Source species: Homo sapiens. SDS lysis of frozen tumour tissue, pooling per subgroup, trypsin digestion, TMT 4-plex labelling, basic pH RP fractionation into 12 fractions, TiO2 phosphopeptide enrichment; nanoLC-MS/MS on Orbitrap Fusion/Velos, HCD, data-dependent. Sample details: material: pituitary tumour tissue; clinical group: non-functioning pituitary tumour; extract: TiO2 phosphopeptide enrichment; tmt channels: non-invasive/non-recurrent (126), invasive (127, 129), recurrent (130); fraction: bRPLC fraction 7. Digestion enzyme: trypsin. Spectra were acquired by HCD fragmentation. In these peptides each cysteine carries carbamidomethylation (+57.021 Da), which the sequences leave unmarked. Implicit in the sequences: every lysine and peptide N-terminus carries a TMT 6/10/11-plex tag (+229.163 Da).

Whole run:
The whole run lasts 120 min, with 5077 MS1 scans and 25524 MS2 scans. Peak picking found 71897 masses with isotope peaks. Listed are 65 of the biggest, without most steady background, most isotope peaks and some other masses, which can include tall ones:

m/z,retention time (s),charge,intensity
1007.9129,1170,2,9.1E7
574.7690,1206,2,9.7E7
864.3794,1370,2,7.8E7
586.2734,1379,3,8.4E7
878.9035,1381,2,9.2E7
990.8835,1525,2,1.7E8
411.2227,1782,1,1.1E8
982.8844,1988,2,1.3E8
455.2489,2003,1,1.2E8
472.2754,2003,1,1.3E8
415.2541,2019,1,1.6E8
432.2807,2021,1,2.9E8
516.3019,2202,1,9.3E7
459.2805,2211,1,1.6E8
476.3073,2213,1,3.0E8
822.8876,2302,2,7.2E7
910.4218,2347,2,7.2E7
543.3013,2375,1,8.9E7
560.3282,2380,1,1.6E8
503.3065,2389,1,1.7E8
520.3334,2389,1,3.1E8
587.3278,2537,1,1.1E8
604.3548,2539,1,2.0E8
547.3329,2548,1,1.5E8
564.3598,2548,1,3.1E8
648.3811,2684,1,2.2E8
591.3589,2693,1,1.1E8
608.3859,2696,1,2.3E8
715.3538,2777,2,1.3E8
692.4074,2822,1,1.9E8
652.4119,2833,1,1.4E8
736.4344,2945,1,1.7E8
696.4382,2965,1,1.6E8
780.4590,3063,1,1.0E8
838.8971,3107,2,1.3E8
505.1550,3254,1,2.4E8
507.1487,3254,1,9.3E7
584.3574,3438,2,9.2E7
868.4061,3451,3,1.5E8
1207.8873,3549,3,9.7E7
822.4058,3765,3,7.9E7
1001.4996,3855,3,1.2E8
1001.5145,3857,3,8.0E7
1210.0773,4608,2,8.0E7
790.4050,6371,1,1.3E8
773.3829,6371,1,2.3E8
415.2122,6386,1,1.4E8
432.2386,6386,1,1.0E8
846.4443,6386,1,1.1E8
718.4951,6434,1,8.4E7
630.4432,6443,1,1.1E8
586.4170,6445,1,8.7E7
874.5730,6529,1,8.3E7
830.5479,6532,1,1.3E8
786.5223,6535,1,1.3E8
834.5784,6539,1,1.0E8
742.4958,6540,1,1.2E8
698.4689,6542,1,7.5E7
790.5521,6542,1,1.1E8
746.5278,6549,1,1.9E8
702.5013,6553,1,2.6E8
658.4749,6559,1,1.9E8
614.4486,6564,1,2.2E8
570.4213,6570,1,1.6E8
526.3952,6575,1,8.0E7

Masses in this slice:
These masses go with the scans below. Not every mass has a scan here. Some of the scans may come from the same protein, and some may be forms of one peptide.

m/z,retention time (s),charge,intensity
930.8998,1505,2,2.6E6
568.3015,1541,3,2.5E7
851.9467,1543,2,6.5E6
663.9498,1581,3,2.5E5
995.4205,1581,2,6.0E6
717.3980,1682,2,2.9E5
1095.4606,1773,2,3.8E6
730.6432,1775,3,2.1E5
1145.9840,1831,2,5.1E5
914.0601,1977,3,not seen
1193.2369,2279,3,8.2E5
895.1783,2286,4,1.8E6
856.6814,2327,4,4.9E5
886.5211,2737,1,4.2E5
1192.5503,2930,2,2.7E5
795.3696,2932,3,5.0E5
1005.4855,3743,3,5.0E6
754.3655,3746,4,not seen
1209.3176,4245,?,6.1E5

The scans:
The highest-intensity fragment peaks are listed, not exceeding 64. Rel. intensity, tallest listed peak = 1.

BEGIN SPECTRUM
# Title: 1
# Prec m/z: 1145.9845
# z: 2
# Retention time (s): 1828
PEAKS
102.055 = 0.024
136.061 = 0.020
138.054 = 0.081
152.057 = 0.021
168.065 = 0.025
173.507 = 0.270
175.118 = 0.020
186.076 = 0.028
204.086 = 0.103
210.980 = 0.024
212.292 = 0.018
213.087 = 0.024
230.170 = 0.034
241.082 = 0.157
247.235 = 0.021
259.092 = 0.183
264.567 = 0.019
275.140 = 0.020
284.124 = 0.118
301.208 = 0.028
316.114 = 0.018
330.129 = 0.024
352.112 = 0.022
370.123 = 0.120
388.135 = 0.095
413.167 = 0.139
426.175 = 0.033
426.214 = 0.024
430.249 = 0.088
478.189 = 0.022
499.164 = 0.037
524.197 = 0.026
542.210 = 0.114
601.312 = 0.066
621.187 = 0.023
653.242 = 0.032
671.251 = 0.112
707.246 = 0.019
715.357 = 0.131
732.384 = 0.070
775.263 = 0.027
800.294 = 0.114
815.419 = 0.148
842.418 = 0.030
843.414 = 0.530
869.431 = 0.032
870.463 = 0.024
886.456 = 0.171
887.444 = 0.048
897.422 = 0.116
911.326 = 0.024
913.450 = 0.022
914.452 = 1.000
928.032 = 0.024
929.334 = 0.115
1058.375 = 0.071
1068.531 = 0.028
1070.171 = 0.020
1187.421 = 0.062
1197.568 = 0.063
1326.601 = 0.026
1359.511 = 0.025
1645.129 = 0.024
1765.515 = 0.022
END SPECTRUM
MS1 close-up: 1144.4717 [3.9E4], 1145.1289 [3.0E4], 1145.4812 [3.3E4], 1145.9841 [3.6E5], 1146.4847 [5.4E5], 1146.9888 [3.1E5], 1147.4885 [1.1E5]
Suggested sequence: AEGNNQAPGEEEEEEEEAT
How sure: 0.99
Alternative assignments: nothing close
From: Chromogranin-A (CHGA, P10645)
Fragment annotation: 102.055 y1-18, 230.170 tag ion, 241.082 int(EE-18), 259.092 int(EE), 284.124 int(PGE), 301.208 b1, 316.114 int(GEE), 330.129 int(EEA), 370.123 int(EEE-18), 388.135 int(EEE), 413.167 int(PGEE), 430.249 b2, 542.210 int(PGEEE), 601.312 b4, 671.251 int(PGEEEE), 715.357 b5, 815.419 a6, 843.414 b6, 886.456 a7, 897.422 b7-17, 914.452 b7, 1068.531 b9, 1197.568 b10, 1326.601 b11, 1359.511 y12-18

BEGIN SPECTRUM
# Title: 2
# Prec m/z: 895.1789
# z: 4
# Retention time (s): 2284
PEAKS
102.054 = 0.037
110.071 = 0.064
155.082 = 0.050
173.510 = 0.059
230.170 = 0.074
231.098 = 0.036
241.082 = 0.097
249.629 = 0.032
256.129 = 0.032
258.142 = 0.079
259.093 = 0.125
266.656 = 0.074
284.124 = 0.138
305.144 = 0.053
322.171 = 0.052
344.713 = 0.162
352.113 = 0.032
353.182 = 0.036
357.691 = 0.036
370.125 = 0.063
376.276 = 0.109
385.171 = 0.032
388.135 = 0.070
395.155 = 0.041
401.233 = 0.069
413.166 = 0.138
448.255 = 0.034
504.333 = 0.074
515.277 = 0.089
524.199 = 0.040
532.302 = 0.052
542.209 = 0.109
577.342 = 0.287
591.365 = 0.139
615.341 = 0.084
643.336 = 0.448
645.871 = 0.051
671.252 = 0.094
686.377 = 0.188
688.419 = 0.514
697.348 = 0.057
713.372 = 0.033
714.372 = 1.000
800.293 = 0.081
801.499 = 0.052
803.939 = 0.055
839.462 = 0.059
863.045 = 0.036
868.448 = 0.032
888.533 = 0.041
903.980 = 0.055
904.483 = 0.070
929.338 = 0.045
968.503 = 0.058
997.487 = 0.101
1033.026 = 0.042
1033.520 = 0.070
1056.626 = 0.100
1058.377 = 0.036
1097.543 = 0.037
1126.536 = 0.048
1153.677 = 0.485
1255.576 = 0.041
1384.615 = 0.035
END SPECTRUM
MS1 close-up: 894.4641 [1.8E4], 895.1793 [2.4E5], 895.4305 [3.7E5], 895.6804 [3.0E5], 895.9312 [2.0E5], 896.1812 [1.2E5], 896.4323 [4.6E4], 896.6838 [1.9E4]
Suggested sequence: GNNQAPGEEEEEEEEATNTHPPASLPSQK
How sure: 0.99
Alternative assignments: nothing close
From: Chromogranin-A (CHGA, P10645)
Fragment annotation: 102.054 immonium E, 110.071 immonium H, 155.082 int(PG), 230.170 tag ion, 231.098 int(EE-28), 241.082 int(EE-18), 256.129 int(PAS), 259.093 int(EE), 284.124 int(PGE), 344.713 y4^2+, 353.182 int(PPAS), 370.125 int(EEE-18), 376.276 y1, 388.135 int(EEE), 401.233 b2, 413.166 int(PGEE), 504.333 y2, 515.277 b3, 542.209 int(PGEEE), 577.342 y9^2+, 591.365 y3, 615.341 a4, 643.336 b4, 645.871 y10^2+, 671.252 int(PGEEEE), 686.377 a5, 688.419 y4, 697.348 b5-17, 714.372 b5, 801.499 y5, 803.939 y13^2+, 839.462 y14^2+, 868.448 b7, 888.533 y6, 903.980 y15^2+, 904.483 y15^2+ isotope, 968.503 y16^2+, 997.487 b8, 1033.026 y17^2+, 1033.520 y17^2+ isotope, 1056.626 y8, 1097.543 y18^2+, 1126.536 b9, 1153.677 y9, 1255.576 b10, 1384.615 b11

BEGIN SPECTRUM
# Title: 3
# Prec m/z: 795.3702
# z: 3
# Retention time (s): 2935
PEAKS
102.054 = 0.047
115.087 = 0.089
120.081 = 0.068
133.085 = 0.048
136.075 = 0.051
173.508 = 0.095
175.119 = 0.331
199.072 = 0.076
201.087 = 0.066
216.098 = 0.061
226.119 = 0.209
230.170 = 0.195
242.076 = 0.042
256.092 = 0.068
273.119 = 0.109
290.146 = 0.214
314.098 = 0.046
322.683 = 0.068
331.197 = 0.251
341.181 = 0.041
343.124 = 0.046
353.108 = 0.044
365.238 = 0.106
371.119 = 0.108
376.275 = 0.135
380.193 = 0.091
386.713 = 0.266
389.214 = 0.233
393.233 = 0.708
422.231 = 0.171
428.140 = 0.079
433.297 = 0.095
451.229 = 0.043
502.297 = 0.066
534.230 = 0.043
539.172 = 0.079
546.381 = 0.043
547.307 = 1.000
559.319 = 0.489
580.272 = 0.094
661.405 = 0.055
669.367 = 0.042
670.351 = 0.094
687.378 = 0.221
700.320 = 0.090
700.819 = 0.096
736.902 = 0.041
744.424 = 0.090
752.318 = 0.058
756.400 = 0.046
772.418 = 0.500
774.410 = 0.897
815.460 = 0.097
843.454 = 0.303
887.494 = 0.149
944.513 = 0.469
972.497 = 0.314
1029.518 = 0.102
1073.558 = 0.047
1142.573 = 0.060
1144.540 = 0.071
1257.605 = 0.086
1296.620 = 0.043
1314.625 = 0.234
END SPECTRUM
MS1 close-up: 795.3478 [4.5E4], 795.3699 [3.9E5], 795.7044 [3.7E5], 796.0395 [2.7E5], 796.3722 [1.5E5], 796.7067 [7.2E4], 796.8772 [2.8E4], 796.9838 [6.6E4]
Suggested sequence: YPGPQAEGDS[Phospho]EGLSQGLVDR
How sure: 0.99
Alternative assignments: nothing close
From: Chromogranin-A (CHGA, P10645)
Fragment annotation: 102.054 immonium E, 136.075 immonium Y, 175.119 y1, 201.087 int(AE), 216.098 int(SQ), 226.119 int(PQ), 230.170 tag ion, 273.119 y2-17, 290.146 y2, 365.238 a1, 380.193 int(PGPQ), 389.214 y3, 393.233 b1, 451.229 int(PGPQA), 502.297 y4, 547.307 b3, 559.319 y5, 580.272 int(PGPQAE), 669.367 y6-18, 670.351 y6-17, 687.378 y6, 744.424 a5, 756.400 y7-18, 772.418 b5, 774.410 y7, 815.460 a6, 843.454 b6, 887.494 y8, 944.513 y9, 972.497 b7, 1029.518 b8, 1073.558 y10, 1142.573 y11-98, 1144.540 b9, 1257.605 y12-98, 1314.625 y13-98

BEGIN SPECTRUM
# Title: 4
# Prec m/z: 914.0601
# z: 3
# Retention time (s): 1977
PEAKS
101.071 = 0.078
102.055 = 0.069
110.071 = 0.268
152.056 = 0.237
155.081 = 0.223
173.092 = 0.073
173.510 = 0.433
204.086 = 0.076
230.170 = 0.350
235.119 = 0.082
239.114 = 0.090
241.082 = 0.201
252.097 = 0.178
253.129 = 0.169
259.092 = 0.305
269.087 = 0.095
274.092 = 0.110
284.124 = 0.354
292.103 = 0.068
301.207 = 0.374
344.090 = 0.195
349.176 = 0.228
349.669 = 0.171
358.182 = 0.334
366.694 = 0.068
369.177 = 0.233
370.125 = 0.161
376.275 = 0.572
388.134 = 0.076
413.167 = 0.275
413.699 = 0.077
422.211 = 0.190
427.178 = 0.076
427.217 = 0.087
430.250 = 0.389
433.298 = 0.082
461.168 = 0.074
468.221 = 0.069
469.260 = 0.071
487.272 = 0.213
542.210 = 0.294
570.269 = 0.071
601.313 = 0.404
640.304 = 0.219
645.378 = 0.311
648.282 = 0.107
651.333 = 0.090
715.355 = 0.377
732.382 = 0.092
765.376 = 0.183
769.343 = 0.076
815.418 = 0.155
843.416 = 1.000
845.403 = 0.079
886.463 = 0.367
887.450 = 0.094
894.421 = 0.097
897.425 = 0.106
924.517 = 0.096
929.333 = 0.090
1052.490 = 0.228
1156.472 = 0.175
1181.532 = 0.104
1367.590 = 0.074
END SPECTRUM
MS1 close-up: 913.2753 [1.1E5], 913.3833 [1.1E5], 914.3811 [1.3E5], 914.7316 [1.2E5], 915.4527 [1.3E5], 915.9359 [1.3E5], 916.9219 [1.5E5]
Relative to scan 1, this peptide measures about 449.20 Da heavier. The peaks in common include scan 1's b1, b2, b4, b5 and b6.
Suggested sequence: AEGNNQAPGEEEEEEEEATNTHP
How sure: 0.99
Alternative assignments: nothing close
From: Chromogranin-A (CHGA, P10645)
Fragment annotation: 101.071 immonium Q, 102.055 immonium E, 110.071 immonium H, 230.170 tag ion, 235.119 y2-18, 253.129 y2, 284.124 int(PGE), 301.207 b1, 370.125 int(EEE-18), 388.134 int(EEE), 413.167 int(PGEE), 430.250 b2, 468.221 y4, 469.260 b3-18, 487.272 b3, 542.210 int(PGEEE), 601.313 b4, 640.304 y6, 715.355 b5, 769.343 y7, 815.418 a6, 843.416 b6, 897.425 b7-17, 1156.472 y10

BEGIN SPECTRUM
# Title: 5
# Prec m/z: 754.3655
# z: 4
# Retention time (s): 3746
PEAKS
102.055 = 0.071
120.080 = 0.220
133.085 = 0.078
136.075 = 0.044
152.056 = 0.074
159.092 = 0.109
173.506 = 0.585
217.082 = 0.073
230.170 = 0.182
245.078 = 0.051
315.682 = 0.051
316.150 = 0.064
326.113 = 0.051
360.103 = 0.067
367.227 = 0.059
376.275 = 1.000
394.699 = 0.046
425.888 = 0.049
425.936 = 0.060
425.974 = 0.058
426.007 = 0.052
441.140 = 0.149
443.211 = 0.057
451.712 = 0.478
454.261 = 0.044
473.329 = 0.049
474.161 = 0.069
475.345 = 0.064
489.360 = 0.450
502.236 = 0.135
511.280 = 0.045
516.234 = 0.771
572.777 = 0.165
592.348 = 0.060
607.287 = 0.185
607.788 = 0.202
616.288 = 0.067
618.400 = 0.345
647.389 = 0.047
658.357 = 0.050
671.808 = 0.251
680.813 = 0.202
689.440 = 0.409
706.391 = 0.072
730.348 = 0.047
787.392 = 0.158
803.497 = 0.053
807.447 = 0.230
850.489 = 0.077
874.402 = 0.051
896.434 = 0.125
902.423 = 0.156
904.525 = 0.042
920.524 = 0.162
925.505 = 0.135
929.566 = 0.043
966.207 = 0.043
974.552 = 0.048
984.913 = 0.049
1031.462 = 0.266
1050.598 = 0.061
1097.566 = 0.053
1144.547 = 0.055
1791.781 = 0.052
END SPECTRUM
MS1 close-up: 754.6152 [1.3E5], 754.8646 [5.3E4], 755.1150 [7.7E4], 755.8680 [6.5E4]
Suggested sequence: HSGFEDELSEVLENQS[Phospho]SQAELK
How sure: 0.80
Alternative assignments: HSGFEDELS[Phospho]EVLENQSSQAELK (0.10); HSGFEDELSEVLENQSS[Phospho]QAELK (0.05)
From: Chromogranin-A (CHGA, P10645)
Fragment annotation (first sequence): 102.055 immonium E, 120.080 immonium F, 217.082 int(SE), 230.170 tag ion, 245.078 int(ED), 316.150 int(SEV), 367.227 b1, 376.275 y1, 451.712 b6^2+, 454.261 b2, 489.360 y2, 511.280 b3, 516.234 b7^2+, 572.777 b8^2+, 607.287 b9-18^2+, 607.788 b9-18^2+ isotope, 616.288 b9^2+, 618.400 y3, 658.357 b4, 671.808 b10-18^2+, 680.813 b10^2+, 689.440 y4, 730.348 b11^2+, 787.392 b5, 902.423 b6, 904.525 y6, 1031.462 b7, 1144.547 b8

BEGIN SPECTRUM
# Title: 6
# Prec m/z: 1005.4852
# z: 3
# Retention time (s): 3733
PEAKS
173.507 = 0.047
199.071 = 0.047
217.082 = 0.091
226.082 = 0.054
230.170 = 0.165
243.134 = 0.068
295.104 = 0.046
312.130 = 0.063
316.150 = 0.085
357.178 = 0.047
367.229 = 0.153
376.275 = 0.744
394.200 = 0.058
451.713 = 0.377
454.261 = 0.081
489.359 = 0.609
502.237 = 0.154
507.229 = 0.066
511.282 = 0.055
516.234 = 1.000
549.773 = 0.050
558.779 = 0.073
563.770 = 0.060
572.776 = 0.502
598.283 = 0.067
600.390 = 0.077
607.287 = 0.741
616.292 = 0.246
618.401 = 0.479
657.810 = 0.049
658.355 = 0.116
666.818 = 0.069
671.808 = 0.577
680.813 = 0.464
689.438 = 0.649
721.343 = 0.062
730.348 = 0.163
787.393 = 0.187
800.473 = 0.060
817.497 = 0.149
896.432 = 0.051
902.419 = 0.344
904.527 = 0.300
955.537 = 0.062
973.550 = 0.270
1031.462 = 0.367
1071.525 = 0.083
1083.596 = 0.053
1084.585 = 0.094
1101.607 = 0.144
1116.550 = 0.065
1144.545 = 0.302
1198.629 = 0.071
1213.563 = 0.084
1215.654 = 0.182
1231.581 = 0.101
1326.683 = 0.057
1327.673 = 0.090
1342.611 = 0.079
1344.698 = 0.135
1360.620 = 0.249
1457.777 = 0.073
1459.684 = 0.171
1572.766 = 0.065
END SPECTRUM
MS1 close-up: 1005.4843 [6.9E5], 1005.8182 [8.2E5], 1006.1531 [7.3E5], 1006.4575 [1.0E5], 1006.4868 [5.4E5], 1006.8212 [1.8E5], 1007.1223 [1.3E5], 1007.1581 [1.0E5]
Suggested sequence: HSGFEDELSEVLENQS[Phospho]SQAELK
How sure: 0.95
Alternative assignments: nothing close
From: Chromogranin-A (CHGA, P10645)
Fragment annotation: 199.071 int(SE-18), 217.082 int(SE), 230.170 tag ion, 243.134 int(EL), 316.150 int(SEV), 357.178 int(LEN), 367.229 b1, 376.275 y1, 394.200 b5^2+, 451.713 b6^2+, 454.261 b2, 489.359 y2, 507.229 b7-18^2+, 511.282 b3, 516.234 b7^2+, 563.770 b8-18^2+, 572.776 b8^2+, 600.390 y3-18, 607.287 b9-18^2+, 616.292 b9^2+, 618.401 y3, 658.355 b4, 671.808 b10-18^2+, 680.813 b10^2+, 689.438 y4, 721.343 b11-18^2+, 730.348 b11^2+, 787.393 b5, 800.473 y5-17, 817.497 y5, 902.419 b6, 904.527 y6, 973.550 y7-98, 1031.462 b7, 1071.525 y7, 1101.607 y8-98, 1116.550 a8, 1144.545 b8, 1213.563 b9-18, 1215.654 y9-98, 1231.581 b9, 1342.611 b10-18, 1344.698 y10-98, 1360.620 b10, 1457.777 y11-98, 1459.684 b11, 1572.766 b12

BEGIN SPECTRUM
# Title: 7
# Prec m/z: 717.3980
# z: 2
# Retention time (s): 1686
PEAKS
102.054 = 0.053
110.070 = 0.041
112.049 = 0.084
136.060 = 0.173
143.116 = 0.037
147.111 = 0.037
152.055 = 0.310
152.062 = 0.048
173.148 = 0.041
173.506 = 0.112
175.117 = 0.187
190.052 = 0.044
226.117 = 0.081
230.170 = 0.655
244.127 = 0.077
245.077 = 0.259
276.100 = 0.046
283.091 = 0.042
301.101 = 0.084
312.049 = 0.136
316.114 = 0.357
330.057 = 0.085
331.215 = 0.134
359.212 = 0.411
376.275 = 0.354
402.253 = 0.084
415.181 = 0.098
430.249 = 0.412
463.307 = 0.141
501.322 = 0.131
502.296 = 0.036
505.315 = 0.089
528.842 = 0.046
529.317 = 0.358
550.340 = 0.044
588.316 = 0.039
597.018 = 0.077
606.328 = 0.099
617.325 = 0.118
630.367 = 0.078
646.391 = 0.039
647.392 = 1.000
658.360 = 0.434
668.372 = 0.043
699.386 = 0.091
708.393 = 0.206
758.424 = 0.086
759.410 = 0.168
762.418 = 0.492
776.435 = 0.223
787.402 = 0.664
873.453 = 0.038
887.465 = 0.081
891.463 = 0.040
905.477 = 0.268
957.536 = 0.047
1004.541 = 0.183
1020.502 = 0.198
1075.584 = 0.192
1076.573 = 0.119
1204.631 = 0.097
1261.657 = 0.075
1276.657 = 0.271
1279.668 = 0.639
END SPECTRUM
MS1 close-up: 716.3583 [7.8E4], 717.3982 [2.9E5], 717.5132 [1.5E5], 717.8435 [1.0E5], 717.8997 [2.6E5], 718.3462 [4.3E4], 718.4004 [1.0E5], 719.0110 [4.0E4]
Suggested sequence: EAVEEPSSK
How sure: 0.99
Alternative assignments: nothing close
From: Chromogranin-A (CHGA, P10645)
Fragment annotation: 102.054 immonium E, 230.170 tag ion, 331.215 a1, 359.212 b1, 376.275 y1, 402.253 a2, 430.249 b2, 463.307 y2, 501.322 a3, 529.317 b3, 550.340 y3, 630.367 y4-17, 647.392 y4, 658.360 b4, 708.393 precursor-18^2+, 758.424 y5-18, 759.410 y5-17, 776.435 y5, 787.402 b5, 887.465 y6-18, 905.477 y6, 1004.541 y7, 1075.584 y8

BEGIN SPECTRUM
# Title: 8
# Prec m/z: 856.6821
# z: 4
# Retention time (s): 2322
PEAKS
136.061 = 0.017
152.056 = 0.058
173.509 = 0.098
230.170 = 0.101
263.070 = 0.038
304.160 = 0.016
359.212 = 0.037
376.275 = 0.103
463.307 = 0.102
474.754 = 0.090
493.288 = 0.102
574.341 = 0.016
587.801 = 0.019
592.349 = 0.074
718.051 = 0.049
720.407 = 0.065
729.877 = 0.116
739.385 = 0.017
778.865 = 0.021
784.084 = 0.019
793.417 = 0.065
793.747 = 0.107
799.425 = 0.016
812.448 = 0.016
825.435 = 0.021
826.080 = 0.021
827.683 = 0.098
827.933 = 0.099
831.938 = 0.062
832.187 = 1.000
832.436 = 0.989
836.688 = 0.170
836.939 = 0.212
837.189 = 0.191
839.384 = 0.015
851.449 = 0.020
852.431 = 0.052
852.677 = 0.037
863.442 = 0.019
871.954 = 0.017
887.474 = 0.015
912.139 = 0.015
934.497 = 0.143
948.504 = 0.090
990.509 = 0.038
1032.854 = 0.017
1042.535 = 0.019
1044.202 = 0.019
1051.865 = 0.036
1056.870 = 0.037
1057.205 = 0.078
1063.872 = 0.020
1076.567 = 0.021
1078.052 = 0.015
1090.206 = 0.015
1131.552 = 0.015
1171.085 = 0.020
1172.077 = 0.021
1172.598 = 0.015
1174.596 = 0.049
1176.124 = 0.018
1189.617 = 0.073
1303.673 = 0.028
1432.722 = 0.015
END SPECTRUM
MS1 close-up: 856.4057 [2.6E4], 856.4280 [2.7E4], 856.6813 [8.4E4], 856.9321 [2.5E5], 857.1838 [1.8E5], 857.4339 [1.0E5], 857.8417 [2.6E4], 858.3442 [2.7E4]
Suggested sequence: EAEKS[Phospho]GEATDGARPQALPEPMQESK
How sure: 0.99
Alternative assignments: nothing close
From: Chromogranin-A (CHGA, P10645)
Fragment annotation: 230.170 tag ion, 359.212 b1, 376.275 y1, 463.307 y2, 474.754 y6^2+, 493.288 b5-98^2+, 574.341 y3-18, 587.801 y8^2+, 592.349 y3, 720.407 y4, 729.877 b10-98^2+, 778.865 b10^2+, 826.080 b19^3+, 832.187 precursor-98^4+, 832.436 precursor-98^4+ isotope, 851.449 y5, 852.431 precursor-17^4+, 852.677 precursor-17^4+ isotope, 871.954 b13-98^2+, 934.497 y15^2+, 948.504 y6, 1042.535 y17^2+, 1076.567 b17-98^2+, 1078.052 y18^2+, 1171.085 y20^2+, 1174.596 y8, 1189.617 b19-98^2+, 1303.673 b21-98^2+

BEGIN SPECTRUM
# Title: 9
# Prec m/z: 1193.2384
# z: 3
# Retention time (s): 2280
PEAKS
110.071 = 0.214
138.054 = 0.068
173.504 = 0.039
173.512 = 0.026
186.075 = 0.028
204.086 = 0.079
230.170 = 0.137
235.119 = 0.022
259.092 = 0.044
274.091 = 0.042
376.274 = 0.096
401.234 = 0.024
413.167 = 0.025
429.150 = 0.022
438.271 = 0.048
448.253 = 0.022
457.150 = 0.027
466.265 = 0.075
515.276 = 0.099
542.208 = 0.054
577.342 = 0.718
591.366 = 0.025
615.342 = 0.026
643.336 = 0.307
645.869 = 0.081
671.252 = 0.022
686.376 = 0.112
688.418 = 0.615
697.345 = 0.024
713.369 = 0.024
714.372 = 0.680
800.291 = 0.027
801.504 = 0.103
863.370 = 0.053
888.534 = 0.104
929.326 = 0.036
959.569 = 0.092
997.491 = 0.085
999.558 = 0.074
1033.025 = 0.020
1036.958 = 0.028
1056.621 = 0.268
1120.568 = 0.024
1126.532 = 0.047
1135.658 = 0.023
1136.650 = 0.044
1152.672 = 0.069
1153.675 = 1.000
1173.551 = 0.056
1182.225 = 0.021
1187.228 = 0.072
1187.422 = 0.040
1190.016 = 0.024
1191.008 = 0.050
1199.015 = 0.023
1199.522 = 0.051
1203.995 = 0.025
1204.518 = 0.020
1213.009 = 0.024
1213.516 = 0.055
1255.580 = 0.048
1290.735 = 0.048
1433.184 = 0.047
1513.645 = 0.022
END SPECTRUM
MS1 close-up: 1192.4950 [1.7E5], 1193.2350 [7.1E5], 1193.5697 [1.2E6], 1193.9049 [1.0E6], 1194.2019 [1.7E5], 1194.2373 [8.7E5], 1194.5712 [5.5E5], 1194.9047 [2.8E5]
Same neutral mass as scan 2, in a different charge state and at about the same time. Shared peaks include scan 2's y4, y5, y6, y8, y9, y9^2+, y10^2+ and y17^2+.
Suggested sequence: GNNQAPGEEEEEEEEATNTHPPASLPSQK
How sure: 0.99
Alternative assignments: nothing close
From: Chromogranin-A (CHGA, P10645)
Fragment annotation: 110.071 immonium H, 230.170 tag ion, 235.119 int(HP), 259.092 int(EE), 376.274 y1, 401.234 b2, 413.167 int(PGEE), 466.265 int(PPASL), 515.276 b3, 542.208 int(PGEEE), 577.342 y9^2+, 591.366 y3, 615.342 a4, 643.336 b4, 645.869 y10^2+, 671.252 int(PGEEEE), 686.376 a5, 688.418 y4, 697.345 b5-17, 714.372 b5, 801.504 y5, 888.534 y6, 959.569 y7, 997.491 b8, 1033.025 y17^2+, 1056.621 y8, 1126.532 b9, 1135.658 y9-18, 1136.650 y9-17, 1153.675 y9, 1187.228 precursor-18^3+, 1203.995 b20-18^2+, 1213.009 b20^2+, 1213.516 b20^2+ isotope, 1255.580 b10, 1290.735 y10, 1513.645 b12

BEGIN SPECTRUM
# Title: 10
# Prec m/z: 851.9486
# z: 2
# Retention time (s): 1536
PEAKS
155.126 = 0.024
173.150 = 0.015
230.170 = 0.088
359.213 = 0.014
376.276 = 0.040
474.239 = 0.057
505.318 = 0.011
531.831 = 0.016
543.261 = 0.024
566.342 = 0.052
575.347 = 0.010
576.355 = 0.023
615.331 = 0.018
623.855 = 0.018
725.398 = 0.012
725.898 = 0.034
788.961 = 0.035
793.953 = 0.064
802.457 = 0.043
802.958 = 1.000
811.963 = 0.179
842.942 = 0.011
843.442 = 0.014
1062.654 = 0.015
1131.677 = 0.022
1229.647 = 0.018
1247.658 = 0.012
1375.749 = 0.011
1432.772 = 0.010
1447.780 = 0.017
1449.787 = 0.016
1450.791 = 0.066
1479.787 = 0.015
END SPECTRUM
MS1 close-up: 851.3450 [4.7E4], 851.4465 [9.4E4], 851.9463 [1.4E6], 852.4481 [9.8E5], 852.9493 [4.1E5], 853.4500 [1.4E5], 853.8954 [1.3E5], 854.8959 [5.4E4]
Suggested sequence: EDS[Phospho]KEAEK
How sure: 0.99
Alternative assignments: nothing close
From: Chromogranin-A (CHGA, P10645)
Fragment annotation: 230.170 tag ion, 359.213 b1, 376.276 y1, 474.239 b2, 505.318 y2, 531.831 y5^2+, 543.261 b3-98, 566.342 y6-98^2+, 576.355 y3, 615.331 y6^2+, 623.855 y7-98^2+, 802.958 precursor-98^2+, 842.942 precursor-18^2+, 843.442 precursor-18^2+ isotope, 1062.654 y5, 1131.677 y6-98, 1229.647 y6

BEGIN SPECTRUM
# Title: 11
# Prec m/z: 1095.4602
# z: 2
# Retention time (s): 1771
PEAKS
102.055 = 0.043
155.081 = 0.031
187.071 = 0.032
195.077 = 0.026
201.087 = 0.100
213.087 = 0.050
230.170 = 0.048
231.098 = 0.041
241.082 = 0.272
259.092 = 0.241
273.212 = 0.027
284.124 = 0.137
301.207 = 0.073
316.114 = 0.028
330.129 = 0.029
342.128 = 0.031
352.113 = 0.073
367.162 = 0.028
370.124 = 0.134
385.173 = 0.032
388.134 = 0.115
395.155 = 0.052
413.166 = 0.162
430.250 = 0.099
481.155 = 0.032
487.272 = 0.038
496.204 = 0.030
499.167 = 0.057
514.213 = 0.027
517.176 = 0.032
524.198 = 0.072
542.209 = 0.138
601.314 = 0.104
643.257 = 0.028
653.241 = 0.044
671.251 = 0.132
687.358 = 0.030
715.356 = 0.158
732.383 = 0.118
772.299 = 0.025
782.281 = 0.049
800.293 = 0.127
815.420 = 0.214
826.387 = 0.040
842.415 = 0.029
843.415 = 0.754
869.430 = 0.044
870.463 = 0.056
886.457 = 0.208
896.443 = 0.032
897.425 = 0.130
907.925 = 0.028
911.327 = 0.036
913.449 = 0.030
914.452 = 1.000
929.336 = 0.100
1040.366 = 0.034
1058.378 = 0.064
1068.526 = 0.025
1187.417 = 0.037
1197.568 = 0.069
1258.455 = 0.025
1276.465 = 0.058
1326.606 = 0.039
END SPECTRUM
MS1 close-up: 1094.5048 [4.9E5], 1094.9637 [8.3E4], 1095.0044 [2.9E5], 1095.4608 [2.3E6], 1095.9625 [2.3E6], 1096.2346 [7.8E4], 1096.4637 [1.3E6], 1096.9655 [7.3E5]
Compared with scan 1, this peptide measures about 101.05 Da lighter. Recurring here: scan 1's b2, b4, b5, b6, b7, b9, b10 and b11.
Suggested sequence: AEGNNQAPGEEEEEEEEA
How sure: 0.99
Alternative assignments: nothing close
From: Chromogranin-A (CHGA, P10645)
Fragment annotation: 102.055 immonium E, 155.081 int(PG), 187.071 int(EG), 201.087 y2-18, 230.170 tag ion, 231.098 int(EE-28), 241.082 int(EE-18), 259.092 int(EE), 273.212 a1, 284.124 int(PGE), 301.207 b1, 316.114 int(GEE), 330.129 y3-18, 370.124 int(EEE-18), 388.134 int(EEE), 413.166 int(PGEE), 430.250 b2, 487.272 b3, 517.176 int(EEEE), 542.209 int(PGEEE), 601.314 b4, 671.251 int(PGEEEE), 687.358 a5, 715.356 b5, 815.420 a6, 826.387 b6-17, 843.415 b6, 886.457 a7, 896.443 b7-18, 897.425 b7-17, 914.452 b7, 1068.526 b9, 1197.568 b10, 1258.455 y11-18, 1276.465 y11, 1326.606 b11

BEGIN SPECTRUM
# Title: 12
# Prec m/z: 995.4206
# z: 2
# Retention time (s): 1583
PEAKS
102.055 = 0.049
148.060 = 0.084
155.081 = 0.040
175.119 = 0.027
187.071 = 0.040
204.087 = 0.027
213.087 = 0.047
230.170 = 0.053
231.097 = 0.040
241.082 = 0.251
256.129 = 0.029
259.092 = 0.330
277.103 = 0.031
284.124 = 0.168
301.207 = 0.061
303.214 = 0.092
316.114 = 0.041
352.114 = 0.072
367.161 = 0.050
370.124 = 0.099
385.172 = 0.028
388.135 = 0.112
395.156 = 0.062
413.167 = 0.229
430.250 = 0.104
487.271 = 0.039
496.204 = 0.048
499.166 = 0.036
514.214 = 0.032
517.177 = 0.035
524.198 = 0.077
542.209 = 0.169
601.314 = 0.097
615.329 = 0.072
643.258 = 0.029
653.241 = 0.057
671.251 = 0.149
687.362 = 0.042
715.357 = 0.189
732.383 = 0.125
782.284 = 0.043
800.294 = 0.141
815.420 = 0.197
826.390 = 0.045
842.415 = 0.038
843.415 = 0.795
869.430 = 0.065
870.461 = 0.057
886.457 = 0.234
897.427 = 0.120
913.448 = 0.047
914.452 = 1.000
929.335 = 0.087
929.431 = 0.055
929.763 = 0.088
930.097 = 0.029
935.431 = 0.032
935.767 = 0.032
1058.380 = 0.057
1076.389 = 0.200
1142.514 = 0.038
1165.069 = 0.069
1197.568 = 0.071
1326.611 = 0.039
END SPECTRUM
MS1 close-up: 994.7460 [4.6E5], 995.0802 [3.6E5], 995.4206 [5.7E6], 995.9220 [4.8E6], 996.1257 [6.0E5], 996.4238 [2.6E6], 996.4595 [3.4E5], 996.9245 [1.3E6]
Relative to scan 11, this peptide measures about 200.08 Da lighter. The peaks in common include that scan's b2, b3, b4, b5, b6, b7, b10 and b11. Moved by the same mass: scan 11's y11 to 1076.389 (y9 here).
Suggested sequence: AEGNNQAPGEEEEEEE
How sure: 0.99
Alternative assignments: nothing close
From: Chromogranin-A (CHGA, P10645)
Fragment annotation: 102.055 immonium E, 148.060 y1, 155.081 int(PG), 187.071 int(EG), 230.170 tag ion, 259.092 y2-18, 277.103 y2, 284.124 int(PGE), 301.207 b1, 316.114 int(GEE), 388.135 y3-18, 413.167 int(PGEE), 430.250 b2, 487.271 b3, 517.177 y4-18, 542.209 int(PGEEE), 601.314 b4, 671.251 int(PGEEEE), 687.362 a5, 715.357 b5, 815.420 a6, 826.390 b6-17, 843.415 b6, 886.457 a7, 897.427 b7-17, 914.452 b7, 1058.380 y9-18, 1076.389 y9, 1197.568 b10, 1326.611 b11

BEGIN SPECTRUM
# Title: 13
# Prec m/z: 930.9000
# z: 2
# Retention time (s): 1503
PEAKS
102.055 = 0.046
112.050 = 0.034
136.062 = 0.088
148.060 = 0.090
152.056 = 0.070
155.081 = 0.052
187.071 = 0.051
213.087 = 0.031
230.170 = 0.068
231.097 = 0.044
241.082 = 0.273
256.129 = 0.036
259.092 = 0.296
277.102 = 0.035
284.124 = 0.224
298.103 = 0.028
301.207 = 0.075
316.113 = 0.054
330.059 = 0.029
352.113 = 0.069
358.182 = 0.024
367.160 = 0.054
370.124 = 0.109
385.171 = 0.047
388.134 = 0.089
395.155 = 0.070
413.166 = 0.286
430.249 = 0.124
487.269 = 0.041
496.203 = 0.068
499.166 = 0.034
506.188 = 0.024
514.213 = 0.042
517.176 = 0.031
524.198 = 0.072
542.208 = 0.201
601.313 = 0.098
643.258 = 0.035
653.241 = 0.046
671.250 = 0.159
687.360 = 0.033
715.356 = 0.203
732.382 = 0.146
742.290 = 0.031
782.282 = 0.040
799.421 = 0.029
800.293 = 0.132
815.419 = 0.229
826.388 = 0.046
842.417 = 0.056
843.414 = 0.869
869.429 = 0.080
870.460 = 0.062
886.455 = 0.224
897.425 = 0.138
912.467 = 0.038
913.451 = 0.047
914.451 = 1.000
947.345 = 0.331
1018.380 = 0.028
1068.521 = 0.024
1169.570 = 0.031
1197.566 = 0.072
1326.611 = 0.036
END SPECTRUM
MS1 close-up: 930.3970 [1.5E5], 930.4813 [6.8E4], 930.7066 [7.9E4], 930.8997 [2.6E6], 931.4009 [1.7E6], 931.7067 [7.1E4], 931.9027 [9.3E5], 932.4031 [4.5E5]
Against scan 12, this peptide measures about 129.04 Da lighter. Recurring here: that scan's b4, b5, b6, b7, b10, b11, y1 and y2. Shifted by that mass: that scan's y9 to 947.345 (y8 here).
Suggested sequence: AEGNNQAPGEEEEEE
How sure: 0.99
Alternative assignments: nothing close
From: Chromogranin-A (CHGA, P10645)
Fragment annotation: 102.055 immonium E, 148.060 y1, 155.081 int(PG), 187.071 int(EG), 230.170 tag ion, 259.092 y2-18, 277.102 y2, 284.124 int(PGE), 298.103 int(GEE-18), 301.207 b1, 316.113 int(GEE), 388.134 y3-18, 413.166 int(PGEE), 430.249 b2, 487.269 b3, 517.176 y4-18, 542.208 int(PGEEE), 601.313 b4, 671.250 int(PGEEEE), 687.360 a5, 715.356 b5, 815.419 a6, 826.388 b6-17, 843.414 b6, 886.455 a7, 897.425 b7-17, 914.451 b7, 947.345 y8, 1018.380 y9, 1068.521 b9, 1169.570 a10, 1197.566 b10, 1326.611 b11

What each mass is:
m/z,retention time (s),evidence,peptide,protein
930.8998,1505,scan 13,AEGNNQAPGEEEEEE,CHGA
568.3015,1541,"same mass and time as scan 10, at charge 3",EDS[Phospho]KEAEK,CHGA
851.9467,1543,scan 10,EDS[Phospho]KEAEK,CHGA
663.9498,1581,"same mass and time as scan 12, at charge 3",AEGNNQAPGEEEEEEE,CHGA
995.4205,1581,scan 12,AEGNNQAPGEEEEEEE,CHGA
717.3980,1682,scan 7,EAVEEPSSK,CHGA
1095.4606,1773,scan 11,AEGNNQAPGEEEEEEEEA,CHGA
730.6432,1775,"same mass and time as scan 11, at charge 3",AEGNNQAPGEEEEEEEEA,CHGA
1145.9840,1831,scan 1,AEGNNQAPGEEEEEEEEAT,CHGA
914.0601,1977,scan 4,AEGNNQAPGEEEEEEEEATNTHP,CHGA
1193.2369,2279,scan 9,GNNQAPGEEEEEEEEATNTHPPASLPSQK,CHGA
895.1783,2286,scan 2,GNNQAPGEEEEEEEEATNTHPPASLPSQK,CHGA
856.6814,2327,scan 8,EAEKS[Phospho]GEATDGARPQALPEPMQESK,CHGA
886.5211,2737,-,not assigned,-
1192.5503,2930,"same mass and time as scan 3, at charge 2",YPGPQAEGDS[Phospho]EGLSQGLVDR,CHGA
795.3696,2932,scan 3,YPGPQAEGDS[Phospho]EGLSQGLVDR,CHGA
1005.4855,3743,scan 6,HSGFEDELSEVLENQS[Phospho]SQAELK,CHGA
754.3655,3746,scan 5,HSGFEDELSEVLENQS[Phospho]SQAELK (site uncertain),CHGA
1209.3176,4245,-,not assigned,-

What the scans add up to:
- Scans 1, 2, 3, 4, 5, 6, 7, 8, 9, 10, 11, 12 and 13: 11 peptides of Chromogranin-A (CHGA, P10645). These scans cover residues 97-127 and 134-213 of its 457 residues.